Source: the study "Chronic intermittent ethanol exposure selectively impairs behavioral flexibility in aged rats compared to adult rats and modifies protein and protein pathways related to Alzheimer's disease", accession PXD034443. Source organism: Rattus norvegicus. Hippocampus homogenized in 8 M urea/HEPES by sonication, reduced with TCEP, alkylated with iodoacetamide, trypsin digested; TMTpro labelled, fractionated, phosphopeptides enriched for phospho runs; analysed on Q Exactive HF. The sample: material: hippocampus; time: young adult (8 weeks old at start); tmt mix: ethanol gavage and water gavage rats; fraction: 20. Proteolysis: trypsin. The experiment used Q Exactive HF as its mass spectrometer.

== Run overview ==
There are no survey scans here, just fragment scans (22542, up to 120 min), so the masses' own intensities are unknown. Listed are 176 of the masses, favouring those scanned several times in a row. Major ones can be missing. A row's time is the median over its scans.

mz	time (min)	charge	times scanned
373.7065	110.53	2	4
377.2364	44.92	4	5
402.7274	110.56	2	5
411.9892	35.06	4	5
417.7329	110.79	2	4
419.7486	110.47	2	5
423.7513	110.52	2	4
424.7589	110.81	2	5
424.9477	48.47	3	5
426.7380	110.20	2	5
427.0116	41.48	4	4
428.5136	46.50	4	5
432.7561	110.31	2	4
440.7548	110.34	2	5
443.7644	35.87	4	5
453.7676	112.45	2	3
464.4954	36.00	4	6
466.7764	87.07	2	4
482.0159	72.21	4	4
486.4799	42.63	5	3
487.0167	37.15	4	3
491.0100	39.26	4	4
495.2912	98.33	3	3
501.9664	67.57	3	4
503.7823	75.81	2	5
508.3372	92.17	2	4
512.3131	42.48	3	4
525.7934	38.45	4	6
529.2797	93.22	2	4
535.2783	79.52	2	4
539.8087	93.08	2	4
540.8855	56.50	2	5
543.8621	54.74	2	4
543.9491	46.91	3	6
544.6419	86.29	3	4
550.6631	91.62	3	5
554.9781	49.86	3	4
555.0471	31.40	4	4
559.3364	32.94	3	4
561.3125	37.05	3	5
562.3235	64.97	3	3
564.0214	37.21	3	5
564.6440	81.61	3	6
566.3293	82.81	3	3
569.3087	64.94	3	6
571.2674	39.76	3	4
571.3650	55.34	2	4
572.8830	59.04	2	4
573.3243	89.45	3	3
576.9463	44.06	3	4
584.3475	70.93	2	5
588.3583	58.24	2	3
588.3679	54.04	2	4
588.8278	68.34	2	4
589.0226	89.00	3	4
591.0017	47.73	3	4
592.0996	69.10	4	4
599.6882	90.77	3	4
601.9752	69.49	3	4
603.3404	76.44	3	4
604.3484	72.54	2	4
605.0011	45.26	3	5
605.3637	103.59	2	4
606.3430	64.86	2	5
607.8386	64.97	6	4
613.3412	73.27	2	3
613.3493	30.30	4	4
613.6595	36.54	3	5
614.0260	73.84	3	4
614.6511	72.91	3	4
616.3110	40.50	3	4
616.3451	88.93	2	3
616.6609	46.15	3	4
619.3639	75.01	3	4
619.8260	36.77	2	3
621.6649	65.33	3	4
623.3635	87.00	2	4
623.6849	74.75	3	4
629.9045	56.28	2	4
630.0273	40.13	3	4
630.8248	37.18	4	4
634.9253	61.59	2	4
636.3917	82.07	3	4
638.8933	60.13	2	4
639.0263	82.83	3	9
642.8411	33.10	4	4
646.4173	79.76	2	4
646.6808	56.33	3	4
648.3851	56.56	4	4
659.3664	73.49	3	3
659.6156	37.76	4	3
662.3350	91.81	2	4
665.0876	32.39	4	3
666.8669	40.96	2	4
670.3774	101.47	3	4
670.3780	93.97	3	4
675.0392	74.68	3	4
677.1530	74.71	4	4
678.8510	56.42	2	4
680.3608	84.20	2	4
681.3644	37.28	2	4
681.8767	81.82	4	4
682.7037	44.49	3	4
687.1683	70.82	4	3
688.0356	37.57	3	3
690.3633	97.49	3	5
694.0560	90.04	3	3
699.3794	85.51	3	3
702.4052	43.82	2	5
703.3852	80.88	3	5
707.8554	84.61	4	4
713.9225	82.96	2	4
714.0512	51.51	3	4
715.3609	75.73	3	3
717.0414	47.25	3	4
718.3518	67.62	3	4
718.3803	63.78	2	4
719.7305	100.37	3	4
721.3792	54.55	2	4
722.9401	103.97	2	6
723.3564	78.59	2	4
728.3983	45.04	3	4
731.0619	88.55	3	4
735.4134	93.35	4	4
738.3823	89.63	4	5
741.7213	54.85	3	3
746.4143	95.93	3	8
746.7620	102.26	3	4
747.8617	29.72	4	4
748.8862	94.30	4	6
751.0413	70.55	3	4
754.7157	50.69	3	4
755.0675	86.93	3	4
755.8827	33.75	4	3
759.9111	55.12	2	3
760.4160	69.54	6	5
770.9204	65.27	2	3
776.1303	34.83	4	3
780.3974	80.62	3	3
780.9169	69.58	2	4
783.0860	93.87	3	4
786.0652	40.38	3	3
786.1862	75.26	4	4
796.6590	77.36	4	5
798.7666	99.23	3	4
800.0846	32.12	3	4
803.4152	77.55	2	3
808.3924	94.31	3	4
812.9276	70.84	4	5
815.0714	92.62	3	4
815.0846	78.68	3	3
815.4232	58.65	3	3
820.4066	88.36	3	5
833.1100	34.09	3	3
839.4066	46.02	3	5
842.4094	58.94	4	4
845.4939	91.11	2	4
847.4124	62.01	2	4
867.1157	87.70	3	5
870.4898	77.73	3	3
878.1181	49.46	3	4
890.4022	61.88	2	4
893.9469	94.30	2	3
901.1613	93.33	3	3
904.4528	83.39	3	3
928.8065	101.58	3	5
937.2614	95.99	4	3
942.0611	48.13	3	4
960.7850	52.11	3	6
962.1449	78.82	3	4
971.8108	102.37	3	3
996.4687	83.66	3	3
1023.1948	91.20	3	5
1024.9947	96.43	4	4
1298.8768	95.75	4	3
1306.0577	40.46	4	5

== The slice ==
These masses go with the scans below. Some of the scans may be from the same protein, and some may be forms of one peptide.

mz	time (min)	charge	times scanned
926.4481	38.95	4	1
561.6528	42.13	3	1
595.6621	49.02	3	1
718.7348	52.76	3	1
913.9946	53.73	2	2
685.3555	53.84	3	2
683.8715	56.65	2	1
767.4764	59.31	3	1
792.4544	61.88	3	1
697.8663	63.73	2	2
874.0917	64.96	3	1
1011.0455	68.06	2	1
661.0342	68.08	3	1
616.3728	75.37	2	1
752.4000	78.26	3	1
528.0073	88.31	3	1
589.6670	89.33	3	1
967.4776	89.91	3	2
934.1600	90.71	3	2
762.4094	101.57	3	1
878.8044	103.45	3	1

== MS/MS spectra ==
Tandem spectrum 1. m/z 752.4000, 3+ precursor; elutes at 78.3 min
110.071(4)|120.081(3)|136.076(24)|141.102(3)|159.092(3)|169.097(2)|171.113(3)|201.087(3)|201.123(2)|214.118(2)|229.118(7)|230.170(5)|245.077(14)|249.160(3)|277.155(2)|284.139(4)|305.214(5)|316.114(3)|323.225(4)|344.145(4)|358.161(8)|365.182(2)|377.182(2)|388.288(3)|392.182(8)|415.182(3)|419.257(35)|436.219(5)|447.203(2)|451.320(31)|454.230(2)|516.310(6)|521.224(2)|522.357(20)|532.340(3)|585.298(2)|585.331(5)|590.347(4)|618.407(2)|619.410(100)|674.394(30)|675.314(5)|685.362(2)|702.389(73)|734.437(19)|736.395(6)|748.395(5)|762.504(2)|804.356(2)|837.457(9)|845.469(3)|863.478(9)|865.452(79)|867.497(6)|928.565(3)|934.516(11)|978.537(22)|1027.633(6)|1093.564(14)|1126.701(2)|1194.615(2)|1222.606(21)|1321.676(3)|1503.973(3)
Fragment matches: 451.320 -> y1 +K[TMTpro]; 522.357 -> y2 +A; 619.410 -> y3 +P; 734.437 -> y4 +D; 863.478 -> y5 +E; 934.516 -> y6 +A; 419.257 -> b1 +[TMTpro]-N; 516.310 -> b2 +P; 702.389 -> b3 +W; 865.452 -> b4 +Y; 978.537 -> b5 +I; 1093.564 -> b6 +D; 1222.606 -> b7 +E; 1321.676 -> b8 +V; 845.469 -> y5-H2O; 685.362 -> b3-NH3; 674.394 -> a3; 837.457 -> a4; 1194.615 -> a7; 141.102 -> internal-PA-CO; 169.097 -> internal-PA; 171.113 -> internal-VA; 201.087 -> internal-AE; 201.123 -> internal-ID-CO; 229.118 -> internal-ID; 245.077 -> internal-DE; 249.160 -> internal-YI-CO; 277.155 -> internal-YI; 284.139 -> internal-PW; 316.114 -> internal-AED; 344.145 -> internal-DEV; 358.161 -> internal-IDE; 392.182 -> internal-YID; 415.182 -> internal-DEVA; 447.203 -> internal-PWY; 521.224 -> internal-YIDE; 675.314 -> internal-PWYID; 804.356 -> internal-PWYIDE; 136.076 -> Imm-Y; 159.092 -> Imm-W; 305.214 -> intact tag
Matches:
* [TMTpro]-NPWYIDEVAEDPAK[TMTpro]: 0.99

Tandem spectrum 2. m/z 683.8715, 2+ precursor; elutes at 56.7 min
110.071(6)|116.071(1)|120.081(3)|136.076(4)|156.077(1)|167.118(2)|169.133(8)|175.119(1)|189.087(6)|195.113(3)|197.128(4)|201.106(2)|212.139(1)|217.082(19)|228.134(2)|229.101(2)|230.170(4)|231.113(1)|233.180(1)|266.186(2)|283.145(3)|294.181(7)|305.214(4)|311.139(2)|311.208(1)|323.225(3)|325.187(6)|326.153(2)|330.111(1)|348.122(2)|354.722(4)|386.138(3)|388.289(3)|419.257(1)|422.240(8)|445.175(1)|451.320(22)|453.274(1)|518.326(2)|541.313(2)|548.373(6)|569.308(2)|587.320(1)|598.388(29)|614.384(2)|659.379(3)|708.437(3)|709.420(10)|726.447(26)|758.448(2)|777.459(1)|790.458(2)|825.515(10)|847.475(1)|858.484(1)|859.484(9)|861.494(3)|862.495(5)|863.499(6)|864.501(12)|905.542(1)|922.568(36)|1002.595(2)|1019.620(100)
Fragment matches: 451.320 -> y1 +K[TMTpro]; 598.388 -> y2 +F; 726.447 -> y3 +Q; 825.515 -> y4 +V; 922.568 -> y5 +P; 1019.620 -> y6 +P; 217.082 -> b2 +SE; 348.122 -> b3 +M; 445.175 -> b4 +P; 708.437 -> y3-H2O; 709.420 -> y3-NH3; 905.542 -> y5-NH3; 453.274 -> y5-NH3++; 1002.595 -> y6-NH3; 330.111 -> b3-H2O; 189.087 -> a2; 167.118 -> internal-PP-CO; 169.133 -> internal-PV-CO; 195.113 -> internal-PP; 197.128 -> internal-PV; 201.106 -> internal-MP-CO; 228.134 -> internal-VQ; 229.101 -> internal-MP; 294.181 -> internal-PPV; 325.187 -> internal-PVQ; 326.153 -> internal-MPP; 422.240 -> internal-PPVQ; 569.308 -> internal-PPVQF; 120.081 -> Imm-F; 305.214 -> intact tag
Matches:
* SEMPPVQFK[TMTpro]: 0.99

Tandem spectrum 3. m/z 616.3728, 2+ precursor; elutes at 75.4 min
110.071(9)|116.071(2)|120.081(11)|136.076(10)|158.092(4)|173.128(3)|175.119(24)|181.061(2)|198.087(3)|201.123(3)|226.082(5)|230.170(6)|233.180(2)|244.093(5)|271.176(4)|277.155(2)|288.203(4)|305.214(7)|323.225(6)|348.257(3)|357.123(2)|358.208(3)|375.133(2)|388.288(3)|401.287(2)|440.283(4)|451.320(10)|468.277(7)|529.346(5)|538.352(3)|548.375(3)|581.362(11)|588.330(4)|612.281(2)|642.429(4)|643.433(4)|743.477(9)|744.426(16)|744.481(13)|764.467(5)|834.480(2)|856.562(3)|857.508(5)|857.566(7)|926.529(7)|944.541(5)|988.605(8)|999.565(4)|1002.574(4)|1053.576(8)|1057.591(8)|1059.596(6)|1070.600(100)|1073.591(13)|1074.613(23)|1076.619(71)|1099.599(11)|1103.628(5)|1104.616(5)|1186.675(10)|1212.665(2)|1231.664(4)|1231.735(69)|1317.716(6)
Fragment matches: 175.119 -> y1 +R; 288.203 -> y2 +L; 764.467 -> y6; 468.277 -> b1 +[TMTpro]-Y; 581.362 -> b2 +L; 744.426 -> b3 +Y; 857.508 -> b4 +L; 944.541 -> b5 +S; 158.092 -> y1-NH3; 271.176 -> y2-NH3; 358.208 -> y3-NH3; 926.529 -> b5-H2O; 440.283 -> a1; 1231.735 -> p; 136.076 -> Imm-Y; 305.214 -> intact tag
Matches:
* [TMTpro]-YLYLSLR: 0.99

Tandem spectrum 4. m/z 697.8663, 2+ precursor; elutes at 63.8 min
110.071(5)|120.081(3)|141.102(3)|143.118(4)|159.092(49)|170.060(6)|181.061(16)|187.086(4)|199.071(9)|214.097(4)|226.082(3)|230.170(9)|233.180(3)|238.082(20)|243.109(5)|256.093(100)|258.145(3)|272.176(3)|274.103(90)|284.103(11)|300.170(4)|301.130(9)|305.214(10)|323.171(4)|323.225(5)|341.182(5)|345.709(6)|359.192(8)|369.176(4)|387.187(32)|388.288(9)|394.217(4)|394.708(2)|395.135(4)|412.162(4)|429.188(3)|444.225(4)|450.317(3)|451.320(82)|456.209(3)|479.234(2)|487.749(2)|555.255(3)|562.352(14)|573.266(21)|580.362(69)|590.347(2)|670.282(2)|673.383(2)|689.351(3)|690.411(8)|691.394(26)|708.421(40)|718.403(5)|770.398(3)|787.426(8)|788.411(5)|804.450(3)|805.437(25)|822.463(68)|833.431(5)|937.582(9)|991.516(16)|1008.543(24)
Fragment matches: 451.320 -> y1 +K[TMTpro]; 580.362 -> y2 +E; 708.421 -> y3 +Q; 822.463 -> y4 +N; 1008.543 -> y5 +W; 274.103 -> b3 +[Acetyl]-SSG; 387.187 -> b4 +L; 573.266 -> b5 +W; 562.352 -> y2-H2O; 690.411 -> y3-H2O; 691.394 -> y3-NH3; 804.450 -> y4-H2O; 805.437 -> y4-NH3; 991.516 -> y5-NH3; 199.071 -> b2-H2O; 256.093 -> b3-H2O; 369.176 -> b4-H2O; 555.255 -> b5-H2O; 670.282 -> b6-NH3; 359.192 -> a4; 689.351 -> p-NH3++; 243.109 -> internal-NQ; 258.145 -> internal-SGL; 272.176 -> internal-LW-CO; 300.170 -> internal-LW; 301.130 -> internal-WN; 429.188 -> internal-WNQ; 444.225 -> internal-SGLW; 159.092 -> Imm-W; 305.214 -> intact tag
Matches:
* [Acetyl]-SSGLWNQEK[TMTpro]: 0.99

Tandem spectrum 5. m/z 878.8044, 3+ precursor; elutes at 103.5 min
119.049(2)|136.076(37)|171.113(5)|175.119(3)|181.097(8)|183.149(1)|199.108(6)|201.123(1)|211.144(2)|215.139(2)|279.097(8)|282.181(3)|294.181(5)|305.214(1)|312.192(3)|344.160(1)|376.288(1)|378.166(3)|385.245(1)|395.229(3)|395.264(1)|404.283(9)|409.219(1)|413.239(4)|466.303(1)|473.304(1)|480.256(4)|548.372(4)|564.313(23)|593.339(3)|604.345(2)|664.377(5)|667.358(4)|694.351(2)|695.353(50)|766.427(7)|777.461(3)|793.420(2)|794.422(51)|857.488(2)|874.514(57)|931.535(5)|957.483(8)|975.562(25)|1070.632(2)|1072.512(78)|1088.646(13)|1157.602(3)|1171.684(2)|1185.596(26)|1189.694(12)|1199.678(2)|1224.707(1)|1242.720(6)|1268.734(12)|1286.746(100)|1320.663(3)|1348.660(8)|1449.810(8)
Fragment matches: 175.119 -> y1 +R; 409.219 -> y3 +YA; 480.256 -> y4 +A; 593.339 -> y5 +I; 664.377 -> y6 +A; 777.461 -> y7 +L; 874.514 -> y8 +P; 975.562 -> y9 +T; 1088.646 -> y10 +L; 1189.694 -> y11 +T; 1286.746 -> y12 +P; 1449.810 -> y13 +Y; 404.283 -> b1 +[TMTpro]-V; 564.313 -> b2 +C[Carbamidomethyl]; 695.353 -> b3 +M; 794.422 -> b4 +V; 957.483 -> b5 +Y; 1072.512 -> b6 +D; 1185.596 -> b7 +L; 1348.660 -> b8 +Y; 857.488 -> y8-NH3; 1070.632 -> y10-H2O; 1171.684 -> y11-H2O; 1268.734 -> y12-H2O; 376.288 -> a1; 667.358 -> a3; 766.427 -> a4; 1157.602 -> a7; 1320.663 -> a8; 171.113 -> internal-PT-CO; 181.097 -> internal-PT-H2O; 183.149 -> internal-PL-CO; 199.108 -> internal-PT; 211.144 -> internal-PL; 215.139 -> internal-TL; 279.097 -> internal-YD; 282.181 -> internal-PLA; 294.181 -> internal-PTL-H2O; 312.192 -> internal-PTL; 378.166 -> internal-VYD; 395.264 -> internal-PLAI; 413.239 -> internal-PTLT; 466.303 -> internal-PLAIA; 136.076 -> Imm-Y; 305.214 -> intact tag
Matches:
* [TMTpro]-VC[Carbamidomethyl]MVYDLYPTLTPLAIAYAR: 0.99

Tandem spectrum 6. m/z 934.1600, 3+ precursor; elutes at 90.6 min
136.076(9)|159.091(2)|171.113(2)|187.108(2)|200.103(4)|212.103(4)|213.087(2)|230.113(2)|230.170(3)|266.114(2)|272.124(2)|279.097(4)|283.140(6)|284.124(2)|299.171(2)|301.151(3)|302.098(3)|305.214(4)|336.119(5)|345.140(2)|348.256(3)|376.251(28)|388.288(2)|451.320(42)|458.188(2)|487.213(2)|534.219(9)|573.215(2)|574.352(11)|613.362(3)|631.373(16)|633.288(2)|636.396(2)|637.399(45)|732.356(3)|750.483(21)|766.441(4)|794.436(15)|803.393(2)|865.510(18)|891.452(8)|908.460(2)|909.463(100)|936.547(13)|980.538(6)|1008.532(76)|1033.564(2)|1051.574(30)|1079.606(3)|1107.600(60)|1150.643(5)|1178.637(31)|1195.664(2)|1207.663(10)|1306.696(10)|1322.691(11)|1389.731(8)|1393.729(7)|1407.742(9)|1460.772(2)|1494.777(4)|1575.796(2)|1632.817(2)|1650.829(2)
Fragment matches: 451.320 -> y1 +K[TMTpro]; 637.399 -> y2 +W; 750.483 -> y3 +L; 865.510 -> y4 +D; 936.547 -> y5 +A; 1051.574 -> y6 +D; 1150.643 -> y7 +V; 1207.663 -> y8 +G; 1322.691 -> y9 +D; 1393.729 -> y10 +A; 1494.777 -> y11 +T; 376.251 -> b1 +[TMTpro]-A; 574.352 -> b3 +PT; 631.373 -> b4 +G; 794.436 -> b5 +Y; 909.463 -> b6 +D; 1008.532 -> b7 +V; 1107.600 -> b8 +V; 1178.637 -> b9 +A; 1306.696 -> b10 +Q; 1407.742 -> b11 +T; 1650.829 -> b14 +ADG; 1033.564 -> y6-H2O; 613.362 -> b4-H2O; 891.452 -> b6-H2O; 1389.731 -> b11-H2O; 1460.772 -> b12-H2O; 1575.796 -> b13-H2O; 1632.817 -> b14-H2O; 348.256 -> a1; 766.441 -> a5; 980.538 -> a7; 1079.606 -> a8; 171.113 -> internal-VA; 200.103 -> internal-AQ; 212.103 -> internal-QT-H2O; 230.113 -> internal-QT; 272.124 -> internal-DGV; 279.097 -> internal-YD; 283.140 -> internal-AQT-H2O; 299.171 -> internal-VAQ; 301.151 -> internal-AQT; 302.098 -> internal-DAD; 336.119 -> internal-GYD; 345.140 -> internal-TADG; 534.219 -> internal-PTGYD; 633.288 -> internal-PTGYDV; 136.076 -> Imm-Y; 159.091 -> Imm-W; 305.214 -> intact tag
Matches:
* [TMTpro]-APTGYDVVAQTADGVDADLWK[TMTpro]: 0.99

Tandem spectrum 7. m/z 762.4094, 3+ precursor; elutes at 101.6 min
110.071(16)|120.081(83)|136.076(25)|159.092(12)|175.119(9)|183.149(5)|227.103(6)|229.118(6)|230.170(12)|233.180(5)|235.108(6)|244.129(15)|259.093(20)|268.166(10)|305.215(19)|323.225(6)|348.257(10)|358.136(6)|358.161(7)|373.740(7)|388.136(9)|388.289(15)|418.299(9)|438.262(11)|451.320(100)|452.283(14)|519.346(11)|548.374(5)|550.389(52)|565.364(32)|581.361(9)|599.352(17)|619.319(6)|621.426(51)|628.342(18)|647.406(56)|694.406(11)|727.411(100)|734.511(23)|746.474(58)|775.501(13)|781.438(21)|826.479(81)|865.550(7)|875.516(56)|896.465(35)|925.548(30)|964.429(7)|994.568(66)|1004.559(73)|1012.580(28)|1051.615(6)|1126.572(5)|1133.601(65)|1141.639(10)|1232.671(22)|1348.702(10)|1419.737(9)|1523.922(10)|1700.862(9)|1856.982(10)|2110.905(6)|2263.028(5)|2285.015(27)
Fragment matches: 451.320 -> y1 +K[TMTpro]; 565.364 -> y2 +N; 694.406 -> y3 +E; 781.438 -> y4 +S; 896.465 -> y5 +D; 1126.572 -> y7 +MV; 452.283 -> b1 +[TMTpro]-F; 599.352 -> b2 +F; 727.411 -> b3 +Q; 826.479 -> b4 +V; 925.548 -> b5 +V; 1012.580 -> b6 +S; 994.568 -> b6-H2O; 1141.639 -> b7-H2O; 235.108 -> internal-SF; 120.081 -> Imm-F; 305.215 -> intact tag
Matches:
* [TMTpro]-FFQVVSFMVDSENK[TMTpro]: 0.99

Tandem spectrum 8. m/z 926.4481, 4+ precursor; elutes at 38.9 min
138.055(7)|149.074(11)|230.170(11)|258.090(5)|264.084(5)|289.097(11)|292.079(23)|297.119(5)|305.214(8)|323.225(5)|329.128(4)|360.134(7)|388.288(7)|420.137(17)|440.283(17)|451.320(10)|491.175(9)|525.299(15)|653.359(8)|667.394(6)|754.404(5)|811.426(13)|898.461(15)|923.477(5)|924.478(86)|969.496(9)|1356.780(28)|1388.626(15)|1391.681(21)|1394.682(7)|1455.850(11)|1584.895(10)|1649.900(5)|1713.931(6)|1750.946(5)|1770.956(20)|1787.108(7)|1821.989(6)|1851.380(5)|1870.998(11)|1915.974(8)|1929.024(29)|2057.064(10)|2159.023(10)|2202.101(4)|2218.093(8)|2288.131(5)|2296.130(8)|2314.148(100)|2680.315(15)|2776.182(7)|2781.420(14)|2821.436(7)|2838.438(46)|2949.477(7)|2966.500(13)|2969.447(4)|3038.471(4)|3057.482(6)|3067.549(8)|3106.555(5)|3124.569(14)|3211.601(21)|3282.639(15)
Fragment matches: 451.320 -> y1 +K[TMTpro]; 667.394 -> y3 +SE; 924.478 -> y5 +PC[Carbamidomethyl]; 1356.780 -> y6 +K[TMTpro]; 1455.850 -> y7 +V; 1584.895 -> y8 +E; 1713.931 -> y9 +E; 1770.956 -> y10 +G; 1929.024 -> y12 +GT; 2218.093 -> y14 +C[Carbamidomethyl]E; 1388.626 -> b10; 360.134 -> internal-C[Carbamidomethyl]QA; 305.214 -> intact tag
Matches:
* [TMTpro]-MC[Carbamidomethyl]QASGTQGYPC[Carbamidomethyl]EGTGEEVK[TMTpro]PC[Carbamidomethyl]SEK[TMTpro]: 0.90

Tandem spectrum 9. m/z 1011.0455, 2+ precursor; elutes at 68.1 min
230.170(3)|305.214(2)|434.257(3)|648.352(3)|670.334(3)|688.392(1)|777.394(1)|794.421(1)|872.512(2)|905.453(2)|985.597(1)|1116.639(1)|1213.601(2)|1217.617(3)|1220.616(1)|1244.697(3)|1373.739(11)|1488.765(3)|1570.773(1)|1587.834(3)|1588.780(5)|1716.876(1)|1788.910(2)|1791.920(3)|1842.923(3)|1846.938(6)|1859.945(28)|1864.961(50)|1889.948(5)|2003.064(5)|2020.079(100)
Fragment matches: no ion series assigned
Matches: none found

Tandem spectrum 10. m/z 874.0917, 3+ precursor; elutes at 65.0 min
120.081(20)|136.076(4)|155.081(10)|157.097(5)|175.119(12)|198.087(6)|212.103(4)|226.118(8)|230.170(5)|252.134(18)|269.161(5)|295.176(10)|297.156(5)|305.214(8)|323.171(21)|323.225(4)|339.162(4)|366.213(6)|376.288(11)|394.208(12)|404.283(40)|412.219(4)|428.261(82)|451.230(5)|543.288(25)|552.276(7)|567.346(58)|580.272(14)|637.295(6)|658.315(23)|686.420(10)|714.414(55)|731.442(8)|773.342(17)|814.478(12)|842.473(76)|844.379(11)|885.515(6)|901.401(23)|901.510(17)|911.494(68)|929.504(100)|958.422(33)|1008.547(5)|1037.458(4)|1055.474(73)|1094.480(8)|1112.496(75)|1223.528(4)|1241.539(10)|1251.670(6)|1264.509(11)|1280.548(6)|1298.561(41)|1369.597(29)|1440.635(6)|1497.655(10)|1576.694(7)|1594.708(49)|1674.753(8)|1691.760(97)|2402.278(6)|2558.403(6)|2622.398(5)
Fragment matches: 175.119 -> y1 +R; 428.261 -> y4 +GPV; 543.288 -> y5 +D; 658.315 -> y6 +D; 773.342 -> y7 +D; 844.379 -> y8 +A; 901.401 -> y9 +G; 958.422 -> y10 +G; 1055.474 -> y11 +P; 1112.496 -> y12 +G; 1241.539 -> y13 +E; 1298.561 -> y14 +G; 1369.597 -> y15 +A; 1440.635 -> y16 +A; 1497.655 -> y17 +G; 1594.708 -> y18 +P; 1691.760 -> y19 +P; 404.283 -> b1 +[TMTpro]-V; 567.346 -> b2 +Y; 714.414 -> b3 +F; 842.473 -> b4 +Q; 929.504 -> b5 +S; 1251.670 -> b9; 1037.458 -> y11-H2O; 1094.480 -> y12-H2O; 1223.528 -> y13-H2O; 1280.548 -> y14-H2O; 1576.694 -> y18-H2O; 911.494 -> b5-H2O; 1008.547 -> b6-H2O; 376.288 -> a1; 686.420 -> a3; 814.478 -> a4; 901.510 -> a5; 155.081 -> internal-PG; 212.103 -> internal-GPG; 226.118 -> internal-PGA; 252.134 -> internal-PPG; 297.156 -> internal-PGAA; 323.171 -> internal-PPGA; 394.208 -> internal-PPGAA; 451.230 -> internal-PPGAAG; 120.081 -> Imm-F; 136.076 -> Imm-Y; 305.214 -> intact tag
Matches:
* [TMTpro]-VYFQSPPGAAGEGPGGADDDGPVR: 0.99

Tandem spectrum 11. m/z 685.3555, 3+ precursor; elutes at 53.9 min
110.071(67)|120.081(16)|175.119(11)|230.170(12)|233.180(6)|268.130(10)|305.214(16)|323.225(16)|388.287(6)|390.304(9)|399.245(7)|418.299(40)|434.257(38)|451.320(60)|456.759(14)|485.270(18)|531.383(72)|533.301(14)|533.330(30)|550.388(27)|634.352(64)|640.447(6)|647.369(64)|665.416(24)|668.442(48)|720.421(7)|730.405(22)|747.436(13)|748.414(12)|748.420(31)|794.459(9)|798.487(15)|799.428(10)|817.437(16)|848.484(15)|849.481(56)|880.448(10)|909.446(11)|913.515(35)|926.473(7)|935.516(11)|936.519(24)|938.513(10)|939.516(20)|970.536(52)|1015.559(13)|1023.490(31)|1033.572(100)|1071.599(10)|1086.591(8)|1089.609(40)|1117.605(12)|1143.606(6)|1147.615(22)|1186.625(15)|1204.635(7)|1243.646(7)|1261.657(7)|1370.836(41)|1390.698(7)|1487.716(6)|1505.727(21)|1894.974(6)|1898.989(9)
Fragment matches: 175.119 -> y1 +R; 533.301 -> y5; 634.352 -> y6 +T; 747.436 -> y7 +I; 848.484 -> y8 +T; 935.516 -> y9 +S; 434.257 -> b1 +[TMTpro]-E; 533.330 -> b2 +V; 647.369 -> b3 +N; 748.414 -> b4 +T; 730.405 -> b4-H2O; 720.421 -> a4; 305.214 -> intact tag
Matches:
* [TMTpro]-EVNTC[Carbamidomethyl]NPSTITGTLSR: 0.99

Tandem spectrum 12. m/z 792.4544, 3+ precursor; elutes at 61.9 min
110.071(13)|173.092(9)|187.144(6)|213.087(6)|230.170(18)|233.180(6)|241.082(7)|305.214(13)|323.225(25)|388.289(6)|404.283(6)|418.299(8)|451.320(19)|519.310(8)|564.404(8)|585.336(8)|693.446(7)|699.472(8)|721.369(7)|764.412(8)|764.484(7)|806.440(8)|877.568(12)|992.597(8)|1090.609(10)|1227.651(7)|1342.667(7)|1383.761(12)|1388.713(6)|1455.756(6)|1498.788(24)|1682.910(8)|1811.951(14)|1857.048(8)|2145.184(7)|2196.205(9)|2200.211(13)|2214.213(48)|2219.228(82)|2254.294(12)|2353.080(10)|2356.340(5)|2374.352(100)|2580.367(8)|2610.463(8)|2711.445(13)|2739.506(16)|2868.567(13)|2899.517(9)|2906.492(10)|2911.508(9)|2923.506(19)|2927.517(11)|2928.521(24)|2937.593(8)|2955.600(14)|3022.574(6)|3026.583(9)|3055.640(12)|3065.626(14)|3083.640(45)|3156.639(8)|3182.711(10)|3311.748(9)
Fragment matches: 451.320 -> y1 +K[TMTpro]; 564.404 -> y2 +L; 693.446 -> y3 +E; 764.484 -> y4 +A; 877.568 -> y5 +L; 992.597 -> y6 +D; 1857.048 -> y11; 404.283 -> b1 +[TMTpro]-V; 519.310 -> b2 +D; 1383.761 -> b7; 1498.788 -> b8 +D; 806.440 -> b9++ +L; 1682.910 -> b10 +A; 1811.951 -> b11 +E; 305.214 -> intact tag
Matches:
* [TMTpro]-VDSTK[TMTpro]EDDLAELK[TMTpro]: 0.99

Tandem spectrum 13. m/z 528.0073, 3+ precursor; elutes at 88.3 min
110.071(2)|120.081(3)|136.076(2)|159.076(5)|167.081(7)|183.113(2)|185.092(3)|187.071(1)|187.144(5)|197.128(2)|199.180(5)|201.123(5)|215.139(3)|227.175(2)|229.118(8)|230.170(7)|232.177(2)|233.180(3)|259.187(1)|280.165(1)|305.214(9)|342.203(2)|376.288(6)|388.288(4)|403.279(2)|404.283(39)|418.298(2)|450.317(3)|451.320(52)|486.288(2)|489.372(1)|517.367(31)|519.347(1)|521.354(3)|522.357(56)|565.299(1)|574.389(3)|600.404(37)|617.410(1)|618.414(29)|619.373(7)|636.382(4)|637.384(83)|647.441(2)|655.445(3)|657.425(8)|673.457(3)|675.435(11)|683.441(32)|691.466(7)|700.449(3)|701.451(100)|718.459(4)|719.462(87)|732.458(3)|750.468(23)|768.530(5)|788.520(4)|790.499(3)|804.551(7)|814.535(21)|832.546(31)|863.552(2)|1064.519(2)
Fragment matches: 451.320 -> y1 +K[TMTpro]; 522.357 -> y2 +A; 637.384 -> y3 +D; 750.468 -> y4 +L; 863.552 -> y5 +L; 404.283 -> b1 +[TMTpro]-V; 517.367 -> b2 +L; 618.414 -> b3 +T; 719.462 -> b4 +T; 832.546 -> b5 +L; 619.373 -> y3-H2O; 732.458 -> y4-H2O; 600.404 -> b3-H2O; 701.451 -> b4-H2O; 814.535 -> b5-H2O; 376.288 -> a1; 489.372 -> a2; 691.466 -> a4; 804.551 -> a5; 159.076 -> internal-DA-CO; 187.071 -> internal-DA; 187.144 -> internal-LT-CO; 197.128 -> internal-LT-H2O; 199.180 -> internal-LL-CO; 201.123 -> internal-LD-CO; 215.139 -> internal-LT; 227.175 -> internal-LL; 229.118 -> internal-LD; 342.203 -> internal-LLD; 305.214 -> intact tag
Matches:
* [TMTpro]-VLTTLLDAK[TMTpro]: 0.99

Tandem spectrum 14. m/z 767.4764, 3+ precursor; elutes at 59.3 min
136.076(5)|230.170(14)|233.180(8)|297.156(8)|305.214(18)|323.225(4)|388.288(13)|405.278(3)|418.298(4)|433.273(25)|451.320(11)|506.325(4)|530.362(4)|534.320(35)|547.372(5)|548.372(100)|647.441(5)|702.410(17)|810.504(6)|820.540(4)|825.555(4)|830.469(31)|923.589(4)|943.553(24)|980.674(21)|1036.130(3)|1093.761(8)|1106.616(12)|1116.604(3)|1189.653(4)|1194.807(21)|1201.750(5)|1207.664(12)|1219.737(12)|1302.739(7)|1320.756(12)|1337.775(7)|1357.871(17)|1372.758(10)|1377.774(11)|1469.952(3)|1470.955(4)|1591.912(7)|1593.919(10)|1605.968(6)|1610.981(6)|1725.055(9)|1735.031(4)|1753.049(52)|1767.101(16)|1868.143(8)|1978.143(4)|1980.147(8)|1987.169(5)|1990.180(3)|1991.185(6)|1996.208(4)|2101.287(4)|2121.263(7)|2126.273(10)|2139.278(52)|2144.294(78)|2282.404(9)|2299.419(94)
Fragment matches: 451.320 -> y1 +K[TMTpro]; 548.372 -> y2 +P; 980.674 -> y3 +K[TMTpro]; 1093.761 -> y4 +L; 1194.807 -> y5 +T; 1357.871 -> y6 +Y; 1470.955 -> y7 +L; 1767.101 -> y10 +PAQ; 1868.143 -> y11 +T; 433.273 -> b1 +[TMTpro]-Q; 534.320 -> b2 +T; 702.410 -> b4 +PA; 830.469 -> b5 +Q; 943.553 -> b6 +L; 1106.616 -> b7 +Y; 1207.664 -> b8 +T; 1320.756 -> b9 +L; 1753.049 -> b10 +K[TMTpro]; 530.362 -> y2-H2O; 1189.653 -> b8-H2O; 1302.739 -> b9-H2O; 1735.031 -> b10-H2O; 405.278 -> a1; 506.325 -> a2; 1725.055 -> a10; 297.156 -> internal-PAQ; 647.441 -> internal-TLK[TMTpro]; 810.504 -> internal-YTLK[TMTpro]; 136.076 -> Imm-Y; 305.214 -> intact tag
Matches:
* [TMTpro]-QTPAQLYTLK[TMTpro]PK[TMTpro]: 0.99

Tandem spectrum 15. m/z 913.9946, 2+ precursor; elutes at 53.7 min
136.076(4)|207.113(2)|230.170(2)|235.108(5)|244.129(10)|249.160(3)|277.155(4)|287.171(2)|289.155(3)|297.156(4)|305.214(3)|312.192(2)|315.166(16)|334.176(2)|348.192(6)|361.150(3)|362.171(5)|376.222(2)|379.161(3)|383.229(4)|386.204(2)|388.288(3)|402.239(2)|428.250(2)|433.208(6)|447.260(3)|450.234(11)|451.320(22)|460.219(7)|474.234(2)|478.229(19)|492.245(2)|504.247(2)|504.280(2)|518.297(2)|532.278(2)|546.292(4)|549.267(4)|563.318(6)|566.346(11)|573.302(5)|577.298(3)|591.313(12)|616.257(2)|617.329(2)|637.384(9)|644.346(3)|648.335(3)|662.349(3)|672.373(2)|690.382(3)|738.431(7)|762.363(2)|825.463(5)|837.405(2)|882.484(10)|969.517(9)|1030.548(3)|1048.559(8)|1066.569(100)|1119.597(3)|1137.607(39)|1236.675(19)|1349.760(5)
Fragment matches: 451.320 -> y1 +K[TMTpro]; 566.346 -> y2 +D; 637.384 -> y3 +A; 738.431 -> y4 +T; 825.463 -> y5 +S; 882.484 -> y6 +G; 969.517 -> y7 +S; 1066.569 -> y8 +P; 1137.607 -> y9 +A; 1236.675 -> y10 +V; 1349.760 -> y11 +I; 244.129 -> b3 +SGV; 315.166 -> b4 +A; 478.229 -> b5 +Y; 591.313 -> b6 +I; 690.382 -> b7 +V; 1048.559 -> y8-H2O; 1119.597 -> y9-H2O; 297.156 -> b4-H2O; 460.219 -> b5-H2O; 573.302 -> b6-H2O; 672.373 -> b7-H2O; 287.171 -> a4; 450.234 -> a5; 563.318 -> a6; 207.113 -> internal-AY-CO; 235.108 -> internal-AY; 249.160 -> internal-YI-CO; 277.155 -> internal-YI; 334.176 -> internal-VAY; 348.192 -> internal-AYI; 376.222 -> internal-YIV; 447.260 -> internal-VAYI; 136.076 -> Imm-Y; 305.214 -> intact tag
Matches:
* SGVAYIVAPSGSTADK[TMTpro]: 0.99

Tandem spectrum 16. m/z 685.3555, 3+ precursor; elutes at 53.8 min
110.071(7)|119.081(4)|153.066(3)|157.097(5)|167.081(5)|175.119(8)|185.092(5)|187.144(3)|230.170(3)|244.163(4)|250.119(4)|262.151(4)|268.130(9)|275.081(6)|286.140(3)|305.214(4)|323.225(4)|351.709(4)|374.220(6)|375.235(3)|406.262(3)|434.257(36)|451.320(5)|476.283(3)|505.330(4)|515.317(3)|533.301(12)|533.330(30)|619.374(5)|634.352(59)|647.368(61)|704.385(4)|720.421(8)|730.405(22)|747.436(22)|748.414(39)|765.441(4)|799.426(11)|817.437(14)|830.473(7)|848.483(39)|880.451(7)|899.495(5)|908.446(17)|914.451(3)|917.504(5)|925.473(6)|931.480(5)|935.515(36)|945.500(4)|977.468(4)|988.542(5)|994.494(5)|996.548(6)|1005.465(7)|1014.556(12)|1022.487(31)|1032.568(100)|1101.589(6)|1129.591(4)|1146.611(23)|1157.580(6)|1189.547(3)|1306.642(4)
Same precursor as scan 11 and at about the same time. Shared peaks include that scan's b3, b4, y1, y5, y6, y7, y8 and y9.
Fragment matches: 175.119 -> y1 +R; 262.151 -> y2 +S; 375.235 -> y3 +L; 476.283 -> y4 +T; 533.301 -> y5 +G; 634.352 -> y6 +T; 747.436 -> y7 +I; 374.220 -> y7++; 848.483 -> y8 +T; 935.515 -> y9 +S; 1032.568 -> y10 +P; 1146.611 -> y11 +N; 1306.642 -> y12 +C[Carbamidomethyl]; 434.257 -> b1 +[TMTpro]-E; 533.330 -> b2 +V; 647.368 -> b3 +N; 748.414 -> b4 +T; 908.446 -> b5 +C[Carbamidomethyl]; 1022.487 -> b6 +N; 830.473 -> y8-H2O; 917.504 -> y9-H2O; 1014.556 -> y10-H2O; 1129.591 -> y11-NH3; 515.317 -> b2-H2O; 730.405 -> b4-H2O; 1005.465 -> b6-NH3; 1189.547 -> b8-NH3; 406.262 -> a1; 505.330 -> a2; 619.374 -> a3; 720.421 -> a4; 880.451 -> a5; 994.494 -> a6; 157.097 -> internal-PS-CO; 167.081 -> internal-PS-H2O; 185.092 -> internal-PS; 268.130 -> internal-PST-H2O; 275.081 -> internal-C[Carbamidomethyl]N; 286.140 -> internal-PST; 305.214 -> intact tag
Matches:
* [TMTpro]-EVNTC[Carbamidomethyl]NPSTITGTLSR: 0.99

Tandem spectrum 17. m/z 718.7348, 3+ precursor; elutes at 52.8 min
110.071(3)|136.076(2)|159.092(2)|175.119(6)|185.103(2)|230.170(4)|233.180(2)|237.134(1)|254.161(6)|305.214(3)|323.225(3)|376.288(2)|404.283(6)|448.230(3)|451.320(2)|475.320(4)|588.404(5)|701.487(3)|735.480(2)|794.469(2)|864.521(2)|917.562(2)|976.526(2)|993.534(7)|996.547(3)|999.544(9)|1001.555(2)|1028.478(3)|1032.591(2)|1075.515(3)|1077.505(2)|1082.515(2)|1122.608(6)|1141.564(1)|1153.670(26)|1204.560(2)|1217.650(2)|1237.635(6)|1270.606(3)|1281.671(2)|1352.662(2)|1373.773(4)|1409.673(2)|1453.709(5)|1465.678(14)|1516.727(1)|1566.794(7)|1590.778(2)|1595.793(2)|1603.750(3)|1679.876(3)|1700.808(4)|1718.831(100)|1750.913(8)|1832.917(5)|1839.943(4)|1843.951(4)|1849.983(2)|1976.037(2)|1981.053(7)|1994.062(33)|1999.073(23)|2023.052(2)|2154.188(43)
Fragment matches: 175.119 -> y1 +R; 735.480 -> y3 +QK[TMTpro]; 864.521 -> y4 +E; 1122.608 -> y6 +EE; 1237.635 -> y7 +D; 1352.662 -> y8 +D; 1453.709 -> y9 +T; 1566.794 -> y10 +L; 1679.876 -> y11 +I; 1750.913 -> y12 +A; 404.283 -> b1 +[TMTpro]-V; 475.320 -> b2 +A; 588.404 -> b3 +I; 701.487 -> b4 +L; 917.562 -> b6 +TD; 1032.591 -> b7 +D; 376.288 -> a1; 2154.188 -> p; 305.214 -> intact tag
Matches:
* [TMTpro]-VAILTDDEEEQK[TMTpro]R: 0.99
Probable co-eluting peptide: [TMTpro]-K[TMTpro]EATDPRPYEAENAIESWR/4 at m/z 718.38, with 448.230 -> y3; 1075.515 -> y9; 1153.670 -> b5; 1204.560 -> y10

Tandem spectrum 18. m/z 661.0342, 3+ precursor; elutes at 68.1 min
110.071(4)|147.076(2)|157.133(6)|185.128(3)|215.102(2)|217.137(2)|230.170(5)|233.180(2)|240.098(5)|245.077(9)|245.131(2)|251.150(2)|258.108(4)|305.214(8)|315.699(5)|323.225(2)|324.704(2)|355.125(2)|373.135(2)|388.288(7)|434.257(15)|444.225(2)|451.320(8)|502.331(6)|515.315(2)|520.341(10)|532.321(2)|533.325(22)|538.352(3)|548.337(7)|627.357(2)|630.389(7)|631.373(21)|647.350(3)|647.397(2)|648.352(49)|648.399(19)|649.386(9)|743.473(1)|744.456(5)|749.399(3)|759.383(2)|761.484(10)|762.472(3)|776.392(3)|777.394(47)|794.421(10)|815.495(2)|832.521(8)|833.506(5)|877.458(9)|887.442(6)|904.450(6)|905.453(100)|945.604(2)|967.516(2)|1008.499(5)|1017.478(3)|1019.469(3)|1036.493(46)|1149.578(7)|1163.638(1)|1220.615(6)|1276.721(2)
Fragment matches: 451.320 -> y1 +K[TMTpro]; 520.341 -> y2 +S[Dehydrated]; 648.399 -> y3 +Q; 324.704 -> y3++; 761.484 -> y4 +I; 832.521 -> y5 +A; 945.604 -> y6 +L; 434.257 -> b1 +[TMTpro]-E; 533.325 -> b2 +V; 648.352 -> b3 +D; 777.394 -> b4 +E; 905.453 -> b5 +Q; 1036.493 -> b6 +M; 1149.578 -> b7 +L; 1220.615 -> b8 +A; 502.331 -> y2-H2O; 630.389 -> y3-H2O; 631.373 -> y3-NH3; 315.699 -> y3-H2O++; 743.473 -> y4-H2O; 744.456 -> y4-NH3; 815.495 -> y5-NH3; 515.315 -> b2-H2O; 759.383 -> b4-H2O; 887.442 -> b5-H2O; 1019.469 -> b6-NH3; 749.399 -> a4; 877.458 -> a5; 1008.499 -> a6; 157.133 -> internal-LA-CO; 185.128 -> internal-LA; 215.102 -> internal-VD; 217.137 -> internal-ML-CO; 240.098 -> internal-EQ-H2O; 245.077 -> internal-DE; 245.131 -> internal-ML; 258.108 -> internal-EQ; 355.125 -> internal-DEQ-H2O; 373.135 -> internal-DEQ; 444.225 -> internal-QMLA; 305.214 -> intact tag
Matches:
* [TMTpro]-EVDEQMLAIQS[Dehydrated]K[TMTpro]: 0.90

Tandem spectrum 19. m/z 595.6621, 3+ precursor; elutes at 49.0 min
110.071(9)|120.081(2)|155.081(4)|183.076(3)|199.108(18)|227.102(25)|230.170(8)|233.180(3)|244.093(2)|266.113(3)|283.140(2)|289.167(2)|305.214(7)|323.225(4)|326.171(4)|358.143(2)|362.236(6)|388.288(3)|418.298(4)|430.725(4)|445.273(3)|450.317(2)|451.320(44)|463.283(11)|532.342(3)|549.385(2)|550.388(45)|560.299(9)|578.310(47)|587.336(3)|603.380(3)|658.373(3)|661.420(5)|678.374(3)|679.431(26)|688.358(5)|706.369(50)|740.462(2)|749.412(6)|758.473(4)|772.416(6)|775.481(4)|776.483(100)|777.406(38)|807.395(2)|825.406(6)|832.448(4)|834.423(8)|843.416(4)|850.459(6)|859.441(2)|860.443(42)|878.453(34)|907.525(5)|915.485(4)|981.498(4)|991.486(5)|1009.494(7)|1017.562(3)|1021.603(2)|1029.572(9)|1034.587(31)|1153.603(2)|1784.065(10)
Fragment matches: 451.320 -> y1 +K[TMTpro]; 550.388 -> y2 +V; 679.431 -> y3 +E; 776.483 -> y4 +P; 907.525 -> y5 +M; 362.236 -> b1 +[TMTpro]-G; 463.283 -> b2 +T; 578.310 -> b3 +D; 706.369 -> b4 +Q; 777.406 -> b5 +A; 878.453 -> b6 +T; 1009.494 -> b7 +M; 661.420 -> y3-H2O; 758.473 -> y4-H2O; 445.273 -> b2-H2O; 560.299 -> b3-H2O; 688.358 -> b4-H2O; 860.443 -> b6-H2O; 991.486 -> b7-H2O; 678.374 -> a4; 749.412 -> a5; 850.459 -> a6; 981.498 -> a7; 199.108 -> internal-PE-CO; 227.102 -> internal-PE; 244.093 -> internal-DQ; 326.171 -> internal-PEV; 358.143 -> internal-MPE; 305.214 -> intact tag
Matches:
* [TMTpro]-GTDQATMPEVK[TMTpro]: 0.99

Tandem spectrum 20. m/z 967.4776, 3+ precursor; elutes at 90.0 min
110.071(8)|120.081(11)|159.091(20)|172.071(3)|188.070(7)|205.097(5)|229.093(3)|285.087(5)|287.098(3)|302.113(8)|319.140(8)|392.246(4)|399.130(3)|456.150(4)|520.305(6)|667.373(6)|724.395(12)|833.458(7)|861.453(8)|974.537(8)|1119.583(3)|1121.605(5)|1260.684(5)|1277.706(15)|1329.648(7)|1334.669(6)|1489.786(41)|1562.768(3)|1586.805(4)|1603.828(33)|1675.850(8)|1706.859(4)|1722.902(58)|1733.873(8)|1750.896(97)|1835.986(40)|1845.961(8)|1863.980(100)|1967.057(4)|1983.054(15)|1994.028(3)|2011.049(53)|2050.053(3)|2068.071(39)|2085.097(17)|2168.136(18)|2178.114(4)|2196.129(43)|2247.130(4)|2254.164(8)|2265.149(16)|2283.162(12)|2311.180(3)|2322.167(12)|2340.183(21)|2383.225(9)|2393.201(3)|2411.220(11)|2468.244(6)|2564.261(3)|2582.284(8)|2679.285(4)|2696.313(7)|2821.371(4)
Fragment matches: 205.097 -> y1 +W; 319.140 -> y2 +N; 392.246 -> b1 +[TMTpro]-S; 520.305 -> b3 +GA; 667.373 -> b4 +F; 724.395 -> b5 +G; 861.453 -> b6 +H; 974.537 -> b7 +L; 1121.605 -> b8 +F; 1277.706 -> b9 +R; 1489.786 -> b11 +PD; 1603.828 -> b12 +N; 1750.896 -> b13 +F; 1863.980 -> b14 +I; 2011.049 -> b15 +F; 2068.071 -> b16 +G; 2196.129 -> b17 +Q; 2283.162 -> b18 +S; 2340.183 -> b19 +G; 2411.220 -> b20 +A; 2468.244 -> b21 +G; 2582.284 -> b22 +N; 2696.313 -> b23 +N; 302.113 -> y2-NH3; 1260.684 -> b9-NH3; 1586.805 -> b12-NH3; 1733.873 -> b13-NH3; 1845.961 -> b14-H2O; 1994.028 -> b15-NH3; 2050.053 -> b16-H2O; 2178.114 -> b17-H2O; 2265.149 -> b18-H2O; 2322.167 -> b19-H2O; 2393.201 -> b20-H2O; 2564.261 -> b22-H2O; 2679.285 -> b23-NH3; 833.458 -> a6; 1722.902 -> a13; 1835.986 -> a14; 1983.054 -> a15; 2168.136 -> a17; 2383.225 -> a20; 172.071 -> internal-GN; 229.093 -> internal-NN; 110.071 -> Imm-H; 120.081 -> Imm-F; 159.091 -> Imm-W
Matches:
* [TMTpro]-SGAFGHLFRPDNFIFGQSGAGNNW: 0.99

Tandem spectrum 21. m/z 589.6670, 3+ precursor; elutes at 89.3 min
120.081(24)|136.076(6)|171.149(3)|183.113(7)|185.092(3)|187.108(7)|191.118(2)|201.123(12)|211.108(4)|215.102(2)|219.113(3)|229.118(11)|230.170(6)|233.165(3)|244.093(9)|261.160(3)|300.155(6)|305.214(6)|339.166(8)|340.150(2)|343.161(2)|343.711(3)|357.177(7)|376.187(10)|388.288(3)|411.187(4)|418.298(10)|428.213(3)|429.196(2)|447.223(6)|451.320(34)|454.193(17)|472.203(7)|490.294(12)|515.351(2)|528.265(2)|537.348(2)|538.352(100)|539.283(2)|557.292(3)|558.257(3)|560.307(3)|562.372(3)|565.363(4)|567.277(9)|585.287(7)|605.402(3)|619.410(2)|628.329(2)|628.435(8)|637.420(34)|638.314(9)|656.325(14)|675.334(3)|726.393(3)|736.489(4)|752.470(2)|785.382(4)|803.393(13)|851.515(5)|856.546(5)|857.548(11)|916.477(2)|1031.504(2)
Fragment matches: 451.320 -> y1 +K[TMTpro]; 538.352 -> y2 +S; 637.420 -> y3 +V; 736.489 -> y4 +V; 851.515 -> y5 +D; 229.118 -> b2 +EV; 357.177 -> b3 +Q; 472.203 -> b4 +D; 585.287 -> b5 +L; 656.325 -> b6 +A; 803.393 -> b7 +F; 916.477 -> b8 +L; 1031.504 -> b9 +D; 619.410 -> y3-H2O; 211.108 -> b2-H2O; 339.166 -> b3-H2O; 340.150 -> b3-NH3; 454.193 -> b4-H2O; 567.277 -> b5-H2O; 638.314 -> b6-H2O; 785.382 -> b7-H2O; 201.123 -> a2; 557.292 -> a5; 628.329 -> a6; 187.108 -> internal-VS; 191.118 -> internal-AF-CO; 215.102 -> internal-DV; 219.113 -> internal-AF; 233.165 -> internal-FL-CO; 244.093 -> internal-QD; 261.160 -> internal-FL; 300.155 -> internal-DLA; 343.161 -> internal-VQD; 376.187 -> internal-FLD; 428.213 -> internal-QDLA; 447.223 -> internal-DLAF; 120.081 -> Imm-F; 305.214 -> intact tag
Matches:
* EVQDLAFLDVVSK[TMTpro]: 0.99

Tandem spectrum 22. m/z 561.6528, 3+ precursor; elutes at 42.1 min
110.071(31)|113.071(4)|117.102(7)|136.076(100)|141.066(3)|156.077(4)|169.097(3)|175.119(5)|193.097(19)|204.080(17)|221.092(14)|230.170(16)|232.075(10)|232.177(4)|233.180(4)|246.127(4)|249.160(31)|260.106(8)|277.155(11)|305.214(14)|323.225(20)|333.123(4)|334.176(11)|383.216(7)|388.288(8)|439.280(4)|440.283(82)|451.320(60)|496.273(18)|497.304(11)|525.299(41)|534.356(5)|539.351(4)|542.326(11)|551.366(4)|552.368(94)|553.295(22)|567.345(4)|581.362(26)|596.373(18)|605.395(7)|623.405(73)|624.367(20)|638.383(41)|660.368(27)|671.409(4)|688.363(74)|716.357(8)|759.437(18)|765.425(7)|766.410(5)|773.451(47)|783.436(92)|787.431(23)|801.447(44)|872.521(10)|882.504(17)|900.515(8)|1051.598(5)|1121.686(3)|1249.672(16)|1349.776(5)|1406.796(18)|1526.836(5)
Fragment matches: 451.320 -> y1 +K[TMTpro]; 552.368 -> y2 +T; 623.405 -> y3 +A; 783.436 -> y4 +C[Carbamidomethyl]; 882.504 -> y5 +V; 581.362 -> b2 +[TMTpro]-IY; 638.383 -> b3 +G; 801.447 -> b4 +Y; 900.515 -> b5 +V; 534.356 -> y2-H2O; 605.395 -> y3-H2O; 765.425 -> y4-H2O; 766.410 -> y4-NH3; 383.216 -> y4-H2O++; 773.451 -> a4; 872.521 -> a5; 193.097 -> internal-YG-CO; 204.080 -> internal-C[Carbamidomethyl]A-CO; 221.092 -> internal-YG; 232.075 -> internal-C[Carbamidomethyl]A; 260.106 -> internal-VC[Carbamidomethyl]; 333.123 -> internal-C[Carbamidomethyl]AT; 136.076 -> Imm-Y; 305.214 -> intact tag
Matches:
* [TMTpro]-IYGYVC[Carbamidomethyl]ATK[TMTpro]: 0.99

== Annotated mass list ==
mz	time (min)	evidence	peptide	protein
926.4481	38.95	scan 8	[TMTpro]-MC[Carbamidomethyl]QASGTQGYPC[Carbamidomethyl]EGTGEEVK[TMTpro]PC[Carbamidomethyl]SEK[TMTpro]	Adgrb2
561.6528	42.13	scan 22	[TMTpro]-IYGYVC[Carbamidomethyl]ATK[TMTpro]	Cyld
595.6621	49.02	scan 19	[TMTpro]-GTDQATMPEVK[TMTpro]	Mvb12b
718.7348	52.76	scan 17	[TMTpro]-VAILTDDEEEQK[TMTpro]R	Mfsd6
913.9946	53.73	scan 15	SGVAYIVAPSGSTADK[TMTpro]	Atic
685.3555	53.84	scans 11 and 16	[TMTpro]-EVNTC[Carbamidomethyl]NPSTITGTLSR	Adgrb2
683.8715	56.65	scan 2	SEMPPVQFK[TMTpro]	Rap1gds1
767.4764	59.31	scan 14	[TMTpro]-QTPAQLYTLK[TMTpro]PK[TMTpro]	Atic
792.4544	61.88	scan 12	[TMTpro]-VDSTK[TMTpro]EDDLAELK[TMTpro]	Rap1gds1
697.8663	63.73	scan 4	[Acetyl]-SSGLWNQEK[TMTpro]	Cyld
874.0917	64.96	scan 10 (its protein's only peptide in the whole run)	[TMTpro]-VYFQSPPGAAGEGPGGADDDGPVR	Ppp1r14b (rests on one peptide)
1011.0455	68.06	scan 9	no label	-
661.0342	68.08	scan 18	[TMTpro]-EVDEQMLAIQS[Dehydrated]K[TMTpro]	Tubb3
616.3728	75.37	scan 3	[TMTpro]-YLYLSLR	Adgrb2
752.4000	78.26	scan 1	[TMTpro]-NPWYIDEVAEDPAK[TMTpro]	Cyld
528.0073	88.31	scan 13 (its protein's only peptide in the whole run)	[TMTpro]-VLTTLLDAK[TMTpro]	Ppm1f (rests on one peptide)
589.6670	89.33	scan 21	EVQDLAFLDVVSK[TMTpro]	Rap1gds1
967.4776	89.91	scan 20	[TMTpro]-SGAFGHLFRPDNFIFGQSGAGNNW	Tubb3
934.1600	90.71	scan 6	[TMTpro]-APTGYDVVAQTADGVDADLWK[TMTpro]	Mvb12b
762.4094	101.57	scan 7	[TMTpro]-FFQVVSFMVDSENK[TMTpro]	Adgrb2
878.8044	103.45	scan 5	[TMTpro]-VC[Carbamidomethyl]MVYDLYPTLTPLAIAYAR	Atic

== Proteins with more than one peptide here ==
- Scans 1, 4 and 22: 3 peptides of Ubiquitin carboxyl-terminal hydrolase CYLD (Cyld, Q66H62). These scans cover residues 2-10, 370-383 and 647-655 of its 953 residues.
- Scans 2, 12 and 21: 3 peptides of Rap1 GTPase-GDP dissociation stimulator 1 (Rap1gds1, F1M7Y3). These scans cover residues 229-241, 364-372 and 522-534 of its 558 residues.
- Scans 3, 7, 8, 11 and 16: 4 peptides of Adhesion G protein-coupled receptor B2 (Adgrb2, D3ZN99). These scans cover residues 491-515, 584-590, 655-668 and 1251-1266 of its 1560 residues.
- Scans 5, 14 and 15: 3 peptides of Bifunctional purine biosynthesis protein ATIC (Atic, O35567). These scans cover residues 214-225, 286-305 and 554-569 of its 592 residues.
- Scans 6 and 19: 2 peptides of Multivesicular body subunit 12B (Mvb12b, A0A8I6ABB8). These scans cover residues 24-34 and 60-80 of its 317 residues.
- Scans 18 and 20: 2 peptides of Tubulin beta-3 chain (Tubb3, Q4QRB4). These scans cover residues 78-101 and 325-336 of its 450 residues.